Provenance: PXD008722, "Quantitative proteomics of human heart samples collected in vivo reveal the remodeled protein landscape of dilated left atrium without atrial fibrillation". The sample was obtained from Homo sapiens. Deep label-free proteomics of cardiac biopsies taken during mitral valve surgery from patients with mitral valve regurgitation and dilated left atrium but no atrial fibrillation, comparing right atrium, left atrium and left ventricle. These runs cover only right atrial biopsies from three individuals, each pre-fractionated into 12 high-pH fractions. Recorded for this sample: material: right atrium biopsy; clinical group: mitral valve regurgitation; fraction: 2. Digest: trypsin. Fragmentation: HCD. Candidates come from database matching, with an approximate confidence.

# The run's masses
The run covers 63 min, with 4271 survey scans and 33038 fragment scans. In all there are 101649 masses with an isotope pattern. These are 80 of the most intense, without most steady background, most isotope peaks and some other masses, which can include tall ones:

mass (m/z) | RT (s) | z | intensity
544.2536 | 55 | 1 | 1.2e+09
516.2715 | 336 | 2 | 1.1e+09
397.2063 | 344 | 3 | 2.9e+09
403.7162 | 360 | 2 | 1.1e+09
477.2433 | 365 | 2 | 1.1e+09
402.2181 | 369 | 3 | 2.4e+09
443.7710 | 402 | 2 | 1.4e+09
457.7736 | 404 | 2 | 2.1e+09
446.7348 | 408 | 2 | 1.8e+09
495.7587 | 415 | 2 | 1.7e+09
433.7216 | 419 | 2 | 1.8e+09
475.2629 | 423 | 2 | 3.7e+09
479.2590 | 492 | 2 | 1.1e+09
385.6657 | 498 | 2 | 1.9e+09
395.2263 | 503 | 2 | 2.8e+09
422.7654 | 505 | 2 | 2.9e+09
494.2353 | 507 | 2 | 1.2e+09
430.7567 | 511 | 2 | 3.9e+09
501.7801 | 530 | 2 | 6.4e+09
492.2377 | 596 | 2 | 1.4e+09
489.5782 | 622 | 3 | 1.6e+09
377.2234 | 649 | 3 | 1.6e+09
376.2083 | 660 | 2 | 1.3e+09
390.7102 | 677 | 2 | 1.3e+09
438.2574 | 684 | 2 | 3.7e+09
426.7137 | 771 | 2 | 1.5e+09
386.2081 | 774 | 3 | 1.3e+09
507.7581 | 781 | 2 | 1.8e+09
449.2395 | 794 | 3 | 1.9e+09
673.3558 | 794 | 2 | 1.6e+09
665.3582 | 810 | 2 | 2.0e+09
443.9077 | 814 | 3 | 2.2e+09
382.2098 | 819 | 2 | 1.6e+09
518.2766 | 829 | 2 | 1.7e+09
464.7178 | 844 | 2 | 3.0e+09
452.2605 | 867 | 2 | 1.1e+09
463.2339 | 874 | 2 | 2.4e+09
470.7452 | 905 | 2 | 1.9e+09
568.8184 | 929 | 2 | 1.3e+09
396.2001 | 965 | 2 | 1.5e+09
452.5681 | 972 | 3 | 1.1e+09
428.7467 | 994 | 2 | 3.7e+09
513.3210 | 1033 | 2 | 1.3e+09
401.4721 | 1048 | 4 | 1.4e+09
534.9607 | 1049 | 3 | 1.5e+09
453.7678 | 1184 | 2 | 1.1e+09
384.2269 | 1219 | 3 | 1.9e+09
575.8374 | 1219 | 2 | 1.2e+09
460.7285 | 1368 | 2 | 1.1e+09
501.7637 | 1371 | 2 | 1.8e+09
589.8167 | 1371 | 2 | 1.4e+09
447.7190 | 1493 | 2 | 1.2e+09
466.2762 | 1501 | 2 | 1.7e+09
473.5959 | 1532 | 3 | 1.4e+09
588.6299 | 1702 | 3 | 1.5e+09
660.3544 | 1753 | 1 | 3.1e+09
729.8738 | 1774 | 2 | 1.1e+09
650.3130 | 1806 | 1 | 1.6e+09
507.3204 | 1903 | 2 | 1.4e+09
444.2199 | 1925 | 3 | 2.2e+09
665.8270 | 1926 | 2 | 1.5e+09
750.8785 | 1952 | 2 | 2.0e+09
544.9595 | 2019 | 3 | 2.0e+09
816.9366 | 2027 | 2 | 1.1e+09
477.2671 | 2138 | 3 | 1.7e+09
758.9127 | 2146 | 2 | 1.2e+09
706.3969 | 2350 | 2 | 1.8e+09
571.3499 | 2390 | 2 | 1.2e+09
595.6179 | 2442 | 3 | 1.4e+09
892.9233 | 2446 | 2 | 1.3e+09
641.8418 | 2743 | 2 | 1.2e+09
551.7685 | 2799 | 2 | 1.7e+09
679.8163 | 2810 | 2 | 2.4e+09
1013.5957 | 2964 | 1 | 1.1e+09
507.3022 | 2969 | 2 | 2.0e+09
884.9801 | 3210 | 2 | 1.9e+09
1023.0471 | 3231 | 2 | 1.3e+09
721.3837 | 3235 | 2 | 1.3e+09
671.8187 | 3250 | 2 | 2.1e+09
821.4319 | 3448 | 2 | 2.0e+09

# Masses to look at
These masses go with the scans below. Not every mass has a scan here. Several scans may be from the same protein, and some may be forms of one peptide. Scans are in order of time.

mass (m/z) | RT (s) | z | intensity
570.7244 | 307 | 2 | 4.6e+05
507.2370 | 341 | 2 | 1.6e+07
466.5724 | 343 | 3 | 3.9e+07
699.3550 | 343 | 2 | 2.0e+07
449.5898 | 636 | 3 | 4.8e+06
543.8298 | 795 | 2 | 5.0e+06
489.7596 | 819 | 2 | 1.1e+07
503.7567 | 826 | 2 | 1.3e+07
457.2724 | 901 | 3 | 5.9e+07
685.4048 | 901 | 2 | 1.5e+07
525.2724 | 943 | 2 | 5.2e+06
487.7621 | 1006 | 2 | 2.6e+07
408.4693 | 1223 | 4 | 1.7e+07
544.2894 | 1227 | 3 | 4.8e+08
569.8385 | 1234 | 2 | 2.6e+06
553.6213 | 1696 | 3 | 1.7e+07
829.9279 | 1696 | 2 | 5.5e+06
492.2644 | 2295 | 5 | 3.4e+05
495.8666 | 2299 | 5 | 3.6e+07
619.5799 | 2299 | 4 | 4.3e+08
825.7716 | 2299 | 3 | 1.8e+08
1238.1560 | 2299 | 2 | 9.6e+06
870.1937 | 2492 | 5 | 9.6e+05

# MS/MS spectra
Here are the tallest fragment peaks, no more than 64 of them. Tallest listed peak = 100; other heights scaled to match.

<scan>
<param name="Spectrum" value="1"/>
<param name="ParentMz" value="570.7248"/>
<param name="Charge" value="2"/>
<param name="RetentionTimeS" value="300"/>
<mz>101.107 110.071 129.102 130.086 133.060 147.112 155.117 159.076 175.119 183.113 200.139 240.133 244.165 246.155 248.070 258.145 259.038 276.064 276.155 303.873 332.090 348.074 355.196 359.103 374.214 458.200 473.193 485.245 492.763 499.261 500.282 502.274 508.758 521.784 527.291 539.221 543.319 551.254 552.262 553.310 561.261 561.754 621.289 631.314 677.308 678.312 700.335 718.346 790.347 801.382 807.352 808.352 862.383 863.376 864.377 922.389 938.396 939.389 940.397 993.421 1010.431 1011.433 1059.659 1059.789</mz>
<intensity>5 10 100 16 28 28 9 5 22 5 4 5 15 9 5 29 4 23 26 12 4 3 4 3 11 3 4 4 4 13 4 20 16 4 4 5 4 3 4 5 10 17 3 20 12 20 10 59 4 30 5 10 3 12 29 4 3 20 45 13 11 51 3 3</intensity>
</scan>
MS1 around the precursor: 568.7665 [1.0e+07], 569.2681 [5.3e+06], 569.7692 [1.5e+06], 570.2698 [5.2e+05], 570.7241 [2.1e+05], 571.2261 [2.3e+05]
Fragment matches: 175.12 y1+; 246.16 y2+; 248.07 a2+; 276.06 b2+; 359.10 b3-CH4SO+; 374.21 y3+; 485.25 y4-NH3+; 502.27 y4+; 631.31 y5+; 700.34 y6-H2O+; 718.35 y6+; 801.38 y7-CH4SO+
Best candidate: DC[Carbamidomethyl]M[Oxidation]SEQQAR
Reliability: confident, 99%
Source protein: Cytochrome c oxidase assembly factor 4 homolog, mitochondrial (COA4, Q9NYJ1)

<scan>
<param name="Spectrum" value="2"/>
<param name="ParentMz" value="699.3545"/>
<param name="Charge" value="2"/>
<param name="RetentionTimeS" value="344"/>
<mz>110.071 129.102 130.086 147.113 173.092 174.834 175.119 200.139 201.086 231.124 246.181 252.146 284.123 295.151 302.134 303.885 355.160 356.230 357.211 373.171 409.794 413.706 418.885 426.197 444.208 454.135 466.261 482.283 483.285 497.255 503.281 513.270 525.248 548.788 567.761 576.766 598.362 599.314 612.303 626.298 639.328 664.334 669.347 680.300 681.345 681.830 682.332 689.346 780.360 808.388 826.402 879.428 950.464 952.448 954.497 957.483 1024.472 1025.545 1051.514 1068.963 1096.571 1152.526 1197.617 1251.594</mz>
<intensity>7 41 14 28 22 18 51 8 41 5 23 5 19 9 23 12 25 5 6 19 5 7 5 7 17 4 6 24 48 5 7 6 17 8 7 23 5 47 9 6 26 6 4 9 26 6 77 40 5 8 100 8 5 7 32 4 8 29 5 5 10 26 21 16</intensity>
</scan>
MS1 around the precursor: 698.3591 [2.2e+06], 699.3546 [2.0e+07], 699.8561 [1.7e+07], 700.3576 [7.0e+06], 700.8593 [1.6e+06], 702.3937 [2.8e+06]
Fragment matches: 110.07 imm. H; 129.10 y1-H2O+; 130.09 y1-NH3+; 147.11 y1+; 173.09 a2+; 200.14 int(AK); 201.09 b2+; 246.18 y2+; 284.12 b3-H2O+; 302.13 b3+; 355.16 b4-H2O+; 356.23 y3-H2O+; 357.21 y3-NH3+; 373.17 b4+; 413.71 y7++; 426.20 b5-H2O+; 444.21 b5+; 503.28 y4+; 513.27 y9++; 548.79 y10++; 567.76 b11-H2O++; 576.77 b11++; 599.31 y11++; 626.30 b12++; 689.35 y6+; 808.39 y7-H2O+; 826.40 y7+; 954.50 y8+; 1024.47 b10+; 1096.57 y10+; 1152.53 b11+; 1197.62 y11+; 1251.59 b12+
Best candidate: AETAAKHGEEQVK
Reliability: confident, 99%
Source protein: Phosphoglycerate mutase 2 (PGAM2, P15259)

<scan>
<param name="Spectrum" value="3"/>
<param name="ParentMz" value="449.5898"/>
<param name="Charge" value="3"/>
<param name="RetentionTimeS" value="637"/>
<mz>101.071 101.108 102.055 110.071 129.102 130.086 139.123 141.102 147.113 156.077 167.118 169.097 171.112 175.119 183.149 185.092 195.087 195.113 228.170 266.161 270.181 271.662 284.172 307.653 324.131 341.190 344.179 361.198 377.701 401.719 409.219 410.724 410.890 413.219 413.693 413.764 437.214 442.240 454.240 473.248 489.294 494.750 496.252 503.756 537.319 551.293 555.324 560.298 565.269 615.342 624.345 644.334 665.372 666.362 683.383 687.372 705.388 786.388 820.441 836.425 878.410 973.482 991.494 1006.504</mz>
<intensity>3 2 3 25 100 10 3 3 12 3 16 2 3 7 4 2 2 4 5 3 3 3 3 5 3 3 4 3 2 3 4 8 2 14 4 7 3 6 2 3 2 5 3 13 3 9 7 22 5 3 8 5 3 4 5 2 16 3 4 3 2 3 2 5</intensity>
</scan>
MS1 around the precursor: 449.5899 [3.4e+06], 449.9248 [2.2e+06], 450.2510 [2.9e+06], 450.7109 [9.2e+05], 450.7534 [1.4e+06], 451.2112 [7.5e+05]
Fragment matches: 101.07 imm. Q; 101.11 imm. K; 102.06 imm. E; 110.07 imm. H; 129.10 y1-H2O+; 130.09 y1-NH3+; 147.11 y1+; 228.17 b2+; 266.16 y2-H2O+; 284.17 y2+; 324.13 int(GEH); 341.19 y3+; 401.72 y7-H2O++; 409.22 int(LTGH); 410.72 y7++; 437.21 int(IGEH); 442.24 y4+; 494.75 y9-H2O++; 503.76 y9++; 551.29 y10-H2O++; 555.32 y5+; 560.30 y10++; 615.34 y11-H2O++; 624.35 y11++; 665.37 y6-H2O+; 666.36 y6-NH3+; 683.38 y6+; 820.44 y7+; 1006.50 y9+
Best candidate: VKIGEHQLTGHK
Reliability: confident, 99%
Source protein: 5'-AMP-activated protein kinase catalytic subunit alpha-2 (PRKAA2, P54646)

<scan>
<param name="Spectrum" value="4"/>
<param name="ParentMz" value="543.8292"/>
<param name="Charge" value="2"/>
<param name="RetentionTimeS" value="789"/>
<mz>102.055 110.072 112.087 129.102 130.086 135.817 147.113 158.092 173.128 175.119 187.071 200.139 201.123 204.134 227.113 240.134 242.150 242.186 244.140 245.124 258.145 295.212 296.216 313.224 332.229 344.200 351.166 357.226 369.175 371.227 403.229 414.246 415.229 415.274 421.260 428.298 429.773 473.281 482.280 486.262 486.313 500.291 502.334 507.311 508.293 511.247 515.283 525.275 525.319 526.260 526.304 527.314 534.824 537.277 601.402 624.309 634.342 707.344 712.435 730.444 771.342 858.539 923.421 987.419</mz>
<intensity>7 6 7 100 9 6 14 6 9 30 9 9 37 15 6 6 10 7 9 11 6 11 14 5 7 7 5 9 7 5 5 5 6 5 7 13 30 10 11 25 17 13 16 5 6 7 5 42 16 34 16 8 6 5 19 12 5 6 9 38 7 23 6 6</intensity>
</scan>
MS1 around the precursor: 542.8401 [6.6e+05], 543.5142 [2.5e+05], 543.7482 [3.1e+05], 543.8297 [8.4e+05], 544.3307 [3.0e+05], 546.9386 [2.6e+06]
Fragment matches: 102.06 imm. E; 129.10 y1-H2O+; 130.09 y1-NH3+; 147.11 y1+; 201.12 a2+; 204.13 y2+; 332.23 y3+; 371.23 int(IKE); 421.26 y8-NH3++; 429.77 y8++; 486.31 y9++; 502.33 y5+; 534.82 prec-H2O++; 601.40 y6+; 712.44 y7-H2O+; 730.44 y7+; 858.54 y8+
Best candidate: DIKEVGLKGK
Reliability: confident, 99%
Source protein: Synemin (SYNM, O15061)

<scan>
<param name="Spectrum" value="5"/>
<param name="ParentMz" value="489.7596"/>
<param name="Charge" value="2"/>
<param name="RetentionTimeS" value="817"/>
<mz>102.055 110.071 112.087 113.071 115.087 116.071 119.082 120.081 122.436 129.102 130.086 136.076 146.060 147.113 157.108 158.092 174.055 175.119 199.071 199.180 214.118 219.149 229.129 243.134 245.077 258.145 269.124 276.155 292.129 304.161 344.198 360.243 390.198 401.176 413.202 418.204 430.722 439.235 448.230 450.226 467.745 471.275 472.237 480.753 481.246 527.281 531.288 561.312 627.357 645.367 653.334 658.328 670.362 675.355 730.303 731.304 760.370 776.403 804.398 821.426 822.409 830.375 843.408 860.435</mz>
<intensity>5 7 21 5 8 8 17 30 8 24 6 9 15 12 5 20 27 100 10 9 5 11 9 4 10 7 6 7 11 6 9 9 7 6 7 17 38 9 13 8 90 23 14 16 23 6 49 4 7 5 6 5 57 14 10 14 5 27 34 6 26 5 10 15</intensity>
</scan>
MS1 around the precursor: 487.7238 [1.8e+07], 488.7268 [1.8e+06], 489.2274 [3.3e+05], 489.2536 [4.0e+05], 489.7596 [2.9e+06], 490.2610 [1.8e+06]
Fragment matches: 102.06 imm. E; 112.09 imm. R-NH3; 157.11 y1-H2O+; 158.09 y1-NH3+; 175.12 y1+; 292.13 b2+; 304.16 y2+; 344.20 y5++; 401.18 y3-NH3+; 418.20 y3+; 430.72 y6-NH3++; 439.24 y6++; 448.23 b3+; 480.75 prec-H2O++; 481.25 prec-NH3++; 531.29 y4+; 561.31 b4+; 658.33 b5-NH3+; 670.36 y5-NH3+; 675.36 b5+; 776.40 a6+; 804.40 b6+; 860.44 y6-NH3+
Best candidate: TW[Trp->Kynurenin]RLNER
Reliability: probable, 90%
Source protein: Phosphoglycerate mutase 2 (PGAM2, P15259) (or a close relative)

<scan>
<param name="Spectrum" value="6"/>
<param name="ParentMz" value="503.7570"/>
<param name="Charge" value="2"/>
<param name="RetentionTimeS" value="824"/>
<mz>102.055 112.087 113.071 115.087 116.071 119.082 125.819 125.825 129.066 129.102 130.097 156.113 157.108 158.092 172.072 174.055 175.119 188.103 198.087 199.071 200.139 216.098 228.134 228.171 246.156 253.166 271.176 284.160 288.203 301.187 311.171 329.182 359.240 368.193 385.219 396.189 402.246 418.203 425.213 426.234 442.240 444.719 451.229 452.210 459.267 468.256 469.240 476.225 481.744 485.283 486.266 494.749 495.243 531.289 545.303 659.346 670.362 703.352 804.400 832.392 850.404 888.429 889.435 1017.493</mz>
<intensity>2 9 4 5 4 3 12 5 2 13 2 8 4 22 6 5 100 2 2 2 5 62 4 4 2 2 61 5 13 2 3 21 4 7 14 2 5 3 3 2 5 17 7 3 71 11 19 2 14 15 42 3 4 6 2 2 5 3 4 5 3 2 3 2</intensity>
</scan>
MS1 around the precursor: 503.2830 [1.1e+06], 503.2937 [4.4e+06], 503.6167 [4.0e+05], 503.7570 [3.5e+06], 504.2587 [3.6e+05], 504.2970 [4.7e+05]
Relative to scan 5, the neutral mass is about 27.99 Da heavier. Shared peaks include that scan's y1+, y3+ and y4+. Moved by the same mass: that scan's b3+ to 476.23, b5+ to 703.35, b6+ to 832.39.
Fragment matches: 102.06 imm. E; 112.09 imm. R-NH3; 157.11 y1-H2O+; 158.09 y1-NH3+; 175.12 y1+; 418.20 y3+; 444.72 y6-NH3++; 476.23 b3+; 494.75 prec-H2O++; 495.24 prec-NH3++; 531.29 y4+; 670.36 y5-NH3+; 703.35 b5+; 804.40 a6+; 832.39 b6+; 888.43 y6-NH3+
Best candidate: TW[Dioxidation]RLNER
Reliability: probable, 90%
Source protein: Phosphoglycerate mutase 2 (PGAM2, P15259) (or a close relative)

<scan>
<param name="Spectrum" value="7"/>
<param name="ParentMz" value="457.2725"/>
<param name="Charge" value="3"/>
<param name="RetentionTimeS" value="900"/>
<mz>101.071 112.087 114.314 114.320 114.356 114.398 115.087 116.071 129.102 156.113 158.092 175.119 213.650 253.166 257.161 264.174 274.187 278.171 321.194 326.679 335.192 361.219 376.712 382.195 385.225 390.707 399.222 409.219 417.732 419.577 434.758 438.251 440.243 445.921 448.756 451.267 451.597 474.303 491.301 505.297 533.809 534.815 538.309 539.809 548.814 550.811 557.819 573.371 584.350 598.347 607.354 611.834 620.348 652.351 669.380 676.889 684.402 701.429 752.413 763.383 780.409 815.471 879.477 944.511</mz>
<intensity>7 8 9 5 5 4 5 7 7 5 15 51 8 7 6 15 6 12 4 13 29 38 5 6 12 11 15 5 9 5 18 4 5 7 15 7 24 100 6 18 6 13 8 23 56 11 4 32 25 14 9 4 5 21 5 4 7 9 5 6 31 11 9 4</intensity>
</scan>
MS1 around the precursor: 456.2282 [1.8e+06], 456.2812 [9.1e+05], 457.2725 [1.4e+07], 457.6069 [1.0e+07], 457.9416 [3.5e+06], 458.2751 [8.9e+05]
Fragment matches: 101.07 imm. Q; 112.09 imm. R-NH3; 158.09 y1-NH3+; 175.12 y1+; 213.65 b3++; 253.17 b2-NH3+; 257.16 y2-NH3+; 274.19 y2+; 278.17 b4++; 326.68 b5-NH3++; 335.19 b5++; 361.22 y3+; 390.71 b6-NH3++; 399.22 b6++; 419.58 y10+++; 440.24 b7-NH3++; 448.76 b7++; 451.27 prec-H2O+++; 451.60 prec-NH3+++; 474.30 y4+; 505.30 b8++; 538.31 b4-NH3+; 539.81 b9-H2O++; 548.81 b9++; 550.81 y9++; 573.37 y5+; 598.35 b10++; 620.35 y10-NH3++; 652.35 b5-NH3+; 669.38 b5+; 684.40 y6-NH3+; 701.43 y6+; 780.41 b6-NH3+; 815.47 y7+; 879.48 b7-NH3+; 944.51 y8+
Best candidate: LRRENQVLSVR
Reliability: confident, 99%
Source protein: Bone marrow stromal antigen 2 (BST2, Q10589)

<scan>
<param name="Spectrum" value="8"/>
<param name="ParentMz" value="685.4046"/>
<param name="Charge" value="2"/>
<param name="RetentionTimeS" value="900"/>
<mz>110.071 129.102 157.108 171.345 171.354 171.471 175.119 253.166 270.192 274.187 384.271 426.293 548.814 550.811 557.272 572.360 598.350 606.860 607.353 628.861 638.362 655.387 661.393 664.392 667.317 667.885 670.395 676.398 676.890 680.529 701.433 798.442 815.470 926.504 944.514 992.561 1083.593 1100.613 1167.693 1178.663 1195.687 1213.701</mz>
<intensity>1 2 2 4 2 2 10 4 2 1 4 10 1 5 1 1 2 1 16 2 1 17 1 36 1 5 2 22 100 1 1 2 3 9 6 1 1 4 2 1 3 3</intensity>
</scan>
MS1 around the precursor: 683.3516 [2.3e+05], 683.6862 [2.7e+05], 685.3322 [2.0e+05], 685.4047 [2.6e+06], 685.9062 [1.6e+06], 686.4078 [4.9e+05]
Same neutral mass as scan 7, in a different charge state and at about the same time. The peaks in common include scan 7's b9++, b10++, y1+, y2+, y6+, y7+, y8+ and y9++.
Fragment matches: 157.11 y1-H2O+; 175.12 y1+; 253.17 b2-NH3+; 270.19 b2+; 274.19 y2+; 426.29 b3+; 548.81 b9++; 550.81 y9++; 598.35 b10++; 628.86 y10++; 676.40 prec-H2O++; 676.89 prec-NH3++; 701.43 y6+; 798.44 y7-NH3+; 815.47 y7+; 926.50 y8-H2O+; 944.51 y8+; 992.56 b8-NH3+; 1083.59 y9-NH3+; 1100.61 y9+; 1167.69 a10+; 1178.66 b10-NH3+; 1195.69 b10+
Best candidate: LRRENQVLSVR
Reliability: confident, 99%
Source protein: Bone marrow stromal antigen 2 (BST2, Q10589)

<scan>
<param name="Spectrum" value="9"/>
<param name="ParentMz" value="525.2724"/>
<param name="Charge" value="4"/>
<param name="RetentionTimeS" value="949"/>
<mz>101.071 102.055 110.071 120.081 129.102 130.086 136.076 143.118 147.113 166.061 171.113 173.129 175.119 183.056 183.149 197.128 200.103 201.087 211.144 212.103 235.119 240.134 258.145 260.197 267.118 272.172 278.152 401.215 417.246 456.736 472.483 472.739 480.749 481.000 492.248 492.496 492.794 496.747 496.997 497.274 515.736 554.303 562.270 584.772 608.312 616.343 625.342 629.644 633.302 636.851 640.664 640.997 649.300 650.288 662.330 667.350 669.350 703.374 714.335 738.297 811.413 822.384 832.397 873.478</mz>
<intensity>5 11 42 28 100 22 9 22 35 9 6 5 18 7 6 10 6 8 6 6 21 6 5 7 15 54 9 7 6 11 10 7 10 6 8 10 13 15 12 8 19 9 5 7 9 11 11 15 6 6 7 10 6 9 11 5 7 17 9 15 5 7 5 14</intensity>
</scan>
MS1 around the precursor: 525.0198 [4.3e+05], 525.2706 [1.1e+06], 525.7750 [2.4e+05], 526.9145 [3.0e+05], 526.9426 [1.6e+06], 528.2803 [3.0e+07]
Fragment matches: 102.06 imm. E; 110.07 imm. H; 120.08 imm. F; 175.12 y1+; 183.15 a2+; 211.14 b2+; 240.13 int(GIS-H2O); 258.15 int(GIS); 272.17 y2+; 401.22 y3+; 472.48 y16++++; 496.75 y17++++; 497.00 y17++++ iso1; 616.34 y5+; 629.64 y16+++; 703.37 y6+; 873.48 y8+
Best candidate: IPHEFHTSM[Oxidation]KGISSKEPR via the M+1 peak
Reliability: likely, 75%
Source protein: Synemin (SYNM, O15061), if the peptide is right

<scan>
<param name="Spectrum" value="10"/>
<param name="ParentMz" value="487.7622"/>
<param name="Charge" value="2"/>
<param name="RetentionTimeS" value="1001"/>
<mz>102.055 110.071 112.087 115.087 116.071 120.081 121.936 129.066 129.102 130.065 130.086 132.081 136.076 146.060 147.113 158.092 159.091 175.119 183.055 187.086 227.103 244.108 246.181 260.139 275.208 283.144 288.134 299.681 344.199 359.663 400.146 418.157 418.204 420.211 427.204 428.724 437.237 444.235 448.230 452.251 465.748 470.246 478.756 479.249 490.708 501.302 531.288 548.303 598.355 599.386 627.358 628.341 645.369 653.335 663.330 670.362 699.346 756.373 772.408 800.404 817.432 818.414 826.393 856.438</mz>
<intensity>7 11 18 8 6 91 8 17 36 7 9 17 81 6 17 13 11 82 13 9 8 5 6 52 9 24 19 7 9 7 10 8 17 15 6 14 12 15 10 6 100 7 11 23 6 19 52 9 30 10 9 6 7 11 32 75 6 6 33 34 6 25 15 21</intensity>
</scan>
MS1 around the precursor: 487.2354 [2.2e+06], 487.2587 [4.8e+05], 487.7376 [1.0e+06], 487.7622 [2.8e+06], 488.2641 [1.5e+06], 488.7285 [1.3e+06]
Relative to scan 5, the neutral mass is about 3.99 Da lighter. Recurring here: that scan's y1+, y3+, y4+ and y5++. Shifted by that mass, divided by the ion's charge: that scan's b2+ to 288.13, b3+ to 444.24, b6+ to 800.40, y6++ to 437.24.
Fragment matches: 102.06 imm. E; 112.09 imm. R-NH3; 158.09 y1-NH3+; 159.09 imm. W; 175.12 y1+; 260.14 a2+; 288.13 b2+; 344.20 y5++; 418.20 y3+; 427.20 b3-NH3+; 428.72 y6-NH3++; 437.24 y6++; 444.24 b3+; 478.76 prec-H2O++; 479.25 prec-NH3++; 531.29 y4+; 670.36 y5-NH3+; 772.41 a6+; 800.40 b6+; 856.44 y6-NH3+
Best candidate: TWRLNER
Reliability: confident, 99%
Source protein: Phosphoglycerate mutase 2 (PGAM2, P15259) (or a close relative)

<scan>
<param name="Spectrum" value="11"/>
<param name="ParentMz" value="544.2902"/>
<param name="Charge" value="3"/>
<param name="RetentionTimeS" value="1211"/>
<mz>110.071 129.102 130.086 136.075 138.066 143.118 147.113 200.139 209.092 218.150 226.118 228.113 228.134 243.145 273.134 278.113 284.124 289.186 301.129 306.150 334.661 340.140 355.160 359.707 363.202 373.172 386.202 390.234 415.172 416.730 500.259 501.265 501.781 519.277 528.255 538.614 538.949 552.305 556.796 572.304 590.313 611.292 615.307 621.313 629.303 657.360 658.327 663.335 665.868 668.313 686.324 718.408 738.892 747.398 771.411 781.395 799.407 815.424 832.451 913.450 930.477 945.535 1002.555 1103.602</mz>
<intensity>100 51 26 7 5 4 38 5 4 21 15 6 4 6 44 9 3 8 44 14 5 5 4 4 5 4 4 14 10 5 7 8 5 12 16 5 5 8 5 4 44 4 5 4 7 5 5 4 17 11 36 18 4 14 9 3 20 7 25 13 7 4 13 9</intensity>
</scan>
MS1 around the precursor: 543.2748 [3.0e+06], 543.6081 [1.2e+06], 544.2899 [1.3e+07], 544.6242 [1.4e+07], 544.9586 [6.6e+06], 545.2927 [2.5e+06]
Fragment matches: 110.07 imm. H; 129.10 y1-H2O+; 130.09 y1-NH3+; 136.08 imm. Y; 147.11 y1+; 200.14 y2-H2O+; 218.15 y2+; 228.13 int(LN); 243.15 int(NK); 273.13 a2+; 278.11 int(YGG); 289.19 y3+; 301.13 b2+; 306.15 b6-H2O++; 334.66 b7-H2O++; 340.14 b3-H2O+; 359.71 y7++; 373.17 int(AETA); 386.20 int(TGLN); 390.23 y4+; 415.17 b4+; 416.73 y8++; 500.26 a5+; 501.27 y5-H2O+; 501.78 y10++; 519.28 y5+; 528.26 b5+; 538.61 prec-NH3+++; 538.95 prec-NH3+++ iso1; 552.31 y11++; 556.80 b11++; 572.30 y6-H2O+; 590.31 y6+; 611.29 b6-H2O+; 621.31 b12++; 629.30 b6+; 657.36 y14-NH3++; 658.33 a7+; 665.87 y14++; 668.31 b7-H2O+; 686.32 b7+; 718.41 y7+; 738.89 y15-NH3++; 747.40 y15++; 771.41 a8+; 781.40 b8-H2O+; 799.41 b8+; 815.42 y8-NH3+; 832.45 y8+; 913.45 b9+; 945.54 y9+; 1002.56 y10+; 1103.60 y11+
Best candidate: HYGGLTGLNKAETAAK
Reliability: confident, 99%
Source protein: Phosphoglycerate mutase 2 (PGAM2, P15259) (or a close relative)

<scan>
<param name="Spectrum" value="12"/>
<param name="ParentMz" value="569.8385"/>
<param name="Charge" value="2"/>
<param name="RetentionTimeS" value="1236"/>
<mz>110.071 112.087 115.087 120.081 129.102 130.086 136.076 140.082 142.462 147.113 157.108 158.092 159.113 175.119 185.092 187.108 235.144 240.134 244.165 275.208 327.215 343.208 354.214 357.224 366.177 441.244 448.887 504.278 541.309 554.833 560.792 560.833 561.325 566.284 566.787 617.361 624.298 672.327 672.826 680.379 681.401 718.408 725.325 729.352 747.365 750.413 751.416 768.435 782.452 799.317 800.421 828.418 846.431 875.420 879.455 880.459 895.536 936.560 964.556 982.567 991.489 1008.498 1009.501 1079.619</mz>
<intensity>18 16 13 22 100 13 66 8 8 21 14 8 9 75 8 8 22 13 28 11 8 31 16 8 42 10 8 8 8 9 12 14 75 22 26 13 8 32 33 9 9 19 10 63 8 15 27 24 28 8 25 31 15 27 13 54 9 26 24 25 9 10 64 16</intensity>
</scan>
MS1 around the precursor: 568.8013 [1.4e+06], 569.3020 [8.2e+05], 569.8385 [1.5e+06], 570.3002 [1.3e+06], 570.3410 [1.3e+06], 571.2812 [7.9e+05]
Fragment matches: 112.09 imm. R-NH3; 157.11 y1-H2O+; 158.09 y1-NH3+; 175.12 y1+; 354.21 y3-NH3+; 357.22 b3+; 441.24 y4-NH3+; 560.83 prec-H2O++; 561.33 prec-NH3++; 681.40 b6+; 751.42 b7-NH3+; 768.44 b7+; 782.45 y7+; 895.54 y8+; 936.56 a9+; 964.56 b9+; 982.57 y9+
Best candidate: RSIPQVSPVR
Reliability: confident, 99%
Source protein: Carboxypeptidase N catalytic chain (CPN1, P15169)
Probably mixed in: LRTEGDGVYTLNDKK [z=3] - 147.11 y1+; 275.21 y2+; 504.28 y4+; 617.36 y5+; 672.33 b6+; 718.41 y6+; 729.35 b7+; 828.42 b8+; 991.49 b9+

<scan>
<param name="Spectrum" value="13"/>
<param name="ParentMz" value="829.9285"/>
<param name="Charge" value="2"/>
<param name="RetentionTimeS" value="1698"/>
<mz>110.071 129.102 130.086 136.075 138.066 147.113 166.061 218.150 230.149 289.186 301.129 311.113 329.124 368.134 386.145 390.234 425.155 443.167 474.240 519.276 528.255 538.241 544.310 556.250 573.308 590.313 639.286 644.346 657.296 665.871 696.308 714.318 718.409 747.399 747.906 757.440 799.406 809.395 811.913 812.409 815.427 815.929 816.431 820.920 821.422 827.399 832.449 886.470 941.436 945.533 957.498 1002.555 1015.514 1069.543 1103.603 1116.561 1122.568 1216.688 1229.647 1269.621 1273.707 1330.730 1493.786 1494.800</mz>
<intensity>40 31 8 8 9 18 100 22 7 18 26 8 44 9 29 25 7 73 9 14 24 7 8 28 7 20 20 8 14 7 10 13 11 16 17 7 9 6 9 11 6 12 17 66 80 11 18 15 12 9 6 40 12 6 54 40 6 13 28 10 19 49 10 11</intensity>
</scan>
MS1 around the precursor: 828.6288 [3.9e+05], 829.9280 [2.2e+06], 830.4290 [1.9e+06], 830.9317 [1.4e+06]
Relative to scan 11, this peptide measures about 27.99 Da heavier. Shared peaks include that scan's y6+, y7+, y8+, y9+, y10+, y11+, y14++ and y15++. Moved by the same mass: scan 11's b2+ to 329.12, b4+ to 443.17, b5+ to 556.25, b6+ to 657.30, b7+ to 714.32.
Fragment matches: 110.07 imm. H; 129.10 y1-H2O+; 130.09 y1-NH3+; 136.08 imm. Y; 138.07 a1+; 147.11 y1+; 166.06 b1+; 218.15 y2+; 289.19 y3+; 301.13 a2+; 311.11 b2-H2O+; 329.12 b2+; 368.13 b3-H2O+; 386.15 b3+; 390.23 y4+; 425.16 b4-H2O+; 443.17 b4+; 519.28 y5+; 528.26 a5+; 538.24 b5-H2O+; 556.25 b5+; 590.31 y6+; 639.29 b6-H2O+; 657.30 b6+; 665.87 y14++; 696.31 b7-H2O+; 714.32 b7+; 718.41 y7+; 747.40 y15++; 747.91 y15++ iso1; 799.41 a8+; 809.40 b8-H2O+; 815.43 y8-NH3+; 820.92 prec-H2O++; 821.42 prec-H2O++ iso1; 827.40 b8+; 832.45 y8+; 945.53 y9+; 1002.56 y10+; 1069.54 b10+; 1103.60 y11+; 1122.57 b11-H2O+; 1216.69 y12+; 1269.62 b12+; 1273.71 y13+; 1330.73 y14+; 1493.79 y15+; 1494.80 y15+ iso1
Best candidate: [Formyl]-HYGGLTGLNKAETAAK
Reliability: probable, 90%
Source protein: Phosphoglycerate mutase 2 (PGAM2, P15259) (or a close relative)

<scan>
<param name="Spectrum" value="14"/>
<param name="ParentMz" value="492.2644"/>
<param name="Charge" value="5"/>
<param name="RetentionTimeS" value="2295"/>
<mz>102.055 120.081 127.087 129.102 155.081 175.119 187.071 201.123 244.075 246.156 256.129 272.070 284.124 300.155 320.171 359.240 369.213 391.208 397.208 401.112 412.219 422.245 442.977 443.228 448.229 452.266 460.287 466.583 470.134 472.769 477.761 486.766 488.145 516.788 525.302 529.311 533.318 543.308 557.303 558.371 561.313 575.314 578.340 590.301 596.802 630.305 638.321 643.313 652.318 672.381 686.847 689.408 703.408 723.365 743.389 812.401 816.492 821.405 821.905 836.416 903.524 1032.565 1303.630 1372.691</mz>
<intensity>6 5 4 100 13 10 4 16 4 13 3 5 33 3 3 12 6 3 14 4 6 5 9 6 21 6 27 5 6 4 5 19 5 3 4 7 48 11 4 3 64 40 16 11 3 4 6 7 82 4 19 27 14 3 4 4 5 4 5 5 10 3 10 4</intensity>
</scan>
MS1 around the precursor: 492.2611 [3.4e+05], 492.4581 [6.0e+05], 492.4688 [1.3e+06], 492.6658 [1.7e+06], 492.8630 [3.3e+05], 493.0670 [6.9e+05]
Fragment matches: 102.06 imm. E; 127.09 int(PG-CO); 155.08 int(PG); 175.12 y1+; 187.07 int(GE); 201.12 int(SL); 244.08 int(T[Dehydrated]C[Carbamidomethyl]); 246.16 y2+; 284.12 int(PGE); 300.16 int(GEL); 320.17 b2+; 359.24 y3+; 391.21 b3+; 397.21 int(PGEL); 412.22 int(KPGE); 422.25 b8++; 448.23 b4+; 452.27 y8++; 460.29 y4+; 477.76 b9-H2O++; 486.77 b9++; 516.79 y9++; 533.32 a5+; 543.31 b10++; 557.30 y5-H2O+; 561.31 b5+; 575.31 y5+; 590.30 y16+++; 596.80 y10++; 638.32 y11++; 672.38 b6-NH3+; 686.85 y12++; 689.41 b6+; 703.41 y6+; 743.39 y13++; 812.40 b15-H2O++; 816.49 y7+; 821.41 b15++; 821.91 b15++ iso1; 836.42 y15++; 903.52 y8+; 1032.57 y9+; 1372.69 y12+
Best candidate: RYAGLKPGELPT[Dehydrated]C[Carbamidomethyl]ESLKDTIAR
Reliability: probable, 90%
Source protein: Phosphoglycerate mutase 2 (PGAM2, P15259)

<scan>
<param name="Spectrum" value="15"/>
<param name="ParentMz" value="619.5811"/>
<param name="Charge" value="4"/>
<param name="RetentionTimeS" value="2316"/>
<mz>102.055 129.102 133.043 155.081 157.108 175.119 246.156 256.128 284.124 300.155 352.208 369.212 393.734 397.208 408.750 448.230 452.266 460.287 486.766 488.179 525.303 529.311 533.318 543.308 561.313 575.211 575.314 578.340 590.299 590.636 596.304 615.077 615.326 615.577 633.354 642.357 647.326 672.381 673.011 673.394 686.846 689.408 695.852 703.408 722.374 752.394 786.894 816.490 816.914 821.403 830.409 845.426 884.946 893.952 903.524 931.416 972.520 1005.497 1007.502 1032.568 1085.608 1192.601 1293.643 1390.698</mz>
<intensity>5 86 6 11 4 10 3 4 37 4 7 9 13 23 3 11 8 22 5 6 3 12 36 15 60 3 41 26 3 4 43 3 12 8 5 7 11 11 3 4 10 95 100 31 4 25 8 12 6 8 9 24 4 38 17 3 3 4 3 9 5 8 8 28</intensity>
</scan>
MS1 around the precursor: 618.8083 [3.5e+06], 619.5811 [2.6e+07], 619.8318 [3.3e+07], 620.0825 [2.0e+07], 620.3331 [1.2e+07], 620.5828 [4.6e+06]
Against scan 14, this peptide measures about 18.01 Da heavier. Shared peaks include that scan's y2+, y4+, y5+, y6+, y7+, y8+, y8++ and y9+. Shifted by that mass, divided by the ion's charge: that scan's b15++ to 830.41, y11++ to 647.33, y12+ to 1390.70, y12++ to 695.85, y13++ to 752.39.
Fragment matches: 102.06 imm. E; 133.04 imm. C(cam); 155.08 int(PG); 157.11 y1-H2O+; 175.12 y1+; 246.16 y2+; 284.12 int(PGE); 300.16 int(GEL); 352.21 y6++; 393.73 b7++; 397.21 int(PGEL); 408.75 y7++; 448.23 b4+; 452.27 y8++; 460.29 y4+; 486.77 b9++; 488.18 int(PTC[Carbamidomethyl]E); 533.32 a5+; 543.31 b10++; 561.31 b5+; 575.21 int(PTC[Carbamidomethyl]ES); 575.31 y5+; 596.30 y16+++; 615.08 prec-H2O++++; 615.33 prec-NH3++++; 615.58 prec-NH3++++ iso1; 633.35 b12-H2O++; 642.36 b12++; 647.33 y11++; 672.38 b6-NH3+; 686.85 y12-H2O++; 689.41 b6+; 695.85 y12++; 703.41 y6+; 722.37 b13++; 752.39 y13++; 786.89 b14++; 816.49 y7+; 816.91 y14++; 821.40 b15-H2O++; 830.41 b15++; 845.43 y15++; 884.95 y16-H2O++; 893.95 y16++; 903.52 y8+; 972.52 b9+; 1032.57 y9+; 1085.61 b10+; 1192.60 y10+; 1293.64 y11+; 1390.70 y12+
Best candidate: RYAGLKPGELPTC[Carbamidomethyl]ESLKDTIAR
Reliability: confident, 99%
Source protein: Phosphoglycerate mutase 2 (PGAM2, P15259)

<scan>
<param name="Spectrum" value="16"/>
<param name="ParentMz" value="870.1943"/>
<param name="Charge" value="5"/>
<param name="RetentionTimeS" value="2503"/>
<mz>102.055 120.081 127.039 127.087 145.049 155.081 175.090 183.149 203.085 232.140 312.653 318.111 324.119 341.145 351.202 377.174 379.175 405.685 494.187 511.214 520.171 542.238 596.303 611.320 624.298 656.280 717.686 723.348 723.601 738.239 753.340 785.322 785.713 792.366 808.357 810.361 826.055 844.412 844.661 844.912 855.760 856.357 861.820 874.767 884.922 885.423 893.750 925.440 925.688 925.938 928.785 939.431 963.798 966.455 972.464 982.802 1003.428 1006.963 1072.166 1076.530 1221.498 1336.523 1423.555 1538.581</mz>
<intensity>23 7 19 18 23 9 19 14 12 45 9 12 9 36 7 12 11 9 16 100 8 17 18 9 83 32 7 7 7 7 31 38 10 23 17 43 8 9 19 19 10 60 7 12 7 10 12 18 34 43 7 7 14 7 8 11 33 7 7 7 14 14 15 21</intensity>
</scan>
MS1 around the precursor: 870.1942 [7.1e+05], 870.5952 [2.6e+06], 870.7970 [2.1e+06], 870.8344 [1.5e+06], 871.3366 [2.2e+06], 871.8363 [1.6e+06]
Fragment matches: -
Best candidate: unassigned

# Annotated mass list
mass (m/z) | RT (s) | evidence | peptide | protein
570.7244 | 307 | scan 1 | DC[Carbamidomethyl]M[Oxidation]SEQQAR | COA4
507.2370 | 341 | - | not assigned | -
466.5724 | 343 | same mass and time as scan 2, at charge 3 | AETAAKHGEEQVK | PGAM2
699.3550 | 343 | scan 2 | AETAAKHGEEQVK | PGAM2
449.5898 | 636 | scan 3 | VKIGEHQLTGHK | PRKAA2
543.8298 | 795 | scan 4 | DIKEVGLKGK | SYNM
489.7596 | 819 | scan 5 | TW[Trp->Kynurenin]RLNER | PGAM2 (or a close relative)
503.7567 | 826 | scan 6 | TW[Dioxidation]RLNER | PGAM2 (or a close relative)
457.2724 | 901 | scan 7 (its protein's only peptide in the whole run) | LRRENQVLSVR | BST2 (rests on one peptide)
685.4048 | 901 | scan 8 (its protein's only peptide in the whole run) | LRRENQVLSVR | BST2 (rests on one peptide)
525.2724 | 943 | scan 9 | IPHEFHTSM[Oxidation]KGISSKEPR via the M+1 peak (uncertain) | SYNM, if the peptide is right
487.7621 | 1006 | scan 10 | TWRLNER | PGAM2 (or a close relative)
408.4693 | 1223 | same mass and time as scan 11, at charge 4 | HYGGLTGLNKAETAAK | PGAM2 (or a close relative)
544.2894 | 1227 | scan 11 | HYGGLTGLNKAETAAK | PGAM2 (or a close relative)
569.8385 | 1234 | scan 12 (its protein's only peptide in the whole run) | RSIPQVSPVR | CPN1 (rests on one peptide)
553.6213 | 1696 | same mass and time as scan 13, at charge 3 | [Formyl]-HYGGLTGLNKAETAAK | PGAM2 (or a close relative)
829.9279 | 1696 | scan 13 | [Formyl]-HYGGLTGLNKAETAAK | PGAM2 (or a close relative)
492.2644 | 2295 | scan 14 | RYAGLKPGELPT[Dehydrated]C[Carbamidomethyl]ESLKDTIAR | PGAM2
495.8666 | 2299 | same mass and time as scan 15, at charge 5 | RYAGLKPGELPTC[Carbamidomethyl]ESLKDTIAR | PGAM2
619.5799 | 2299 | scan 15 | RYAGLKPGELPTC[Carbamidomethyl]ESLKDTIAR | PGAM2
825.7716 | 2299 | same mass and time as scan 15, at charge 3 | RYAGLKPGELPTC[Carbamidomethyl]ESLKDTIAR | PGAM2
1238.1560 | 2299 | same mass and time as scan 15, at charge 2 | RYAGLKPGELPTC[Carbamidomethyl]ESLKDTIAR | PGAM2
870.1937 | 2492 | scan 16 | not assigned | -

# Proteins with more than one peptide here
- Scans 2, 5, 6, 10, 11, 13, 14 and 15: 4 peptides of Phosphoglycerate mutase 2 (PGAM2, P15259). These scans cover residues 84-113 and 141-162 of its 253 residues. 2 of the peptides could also come from a close relative.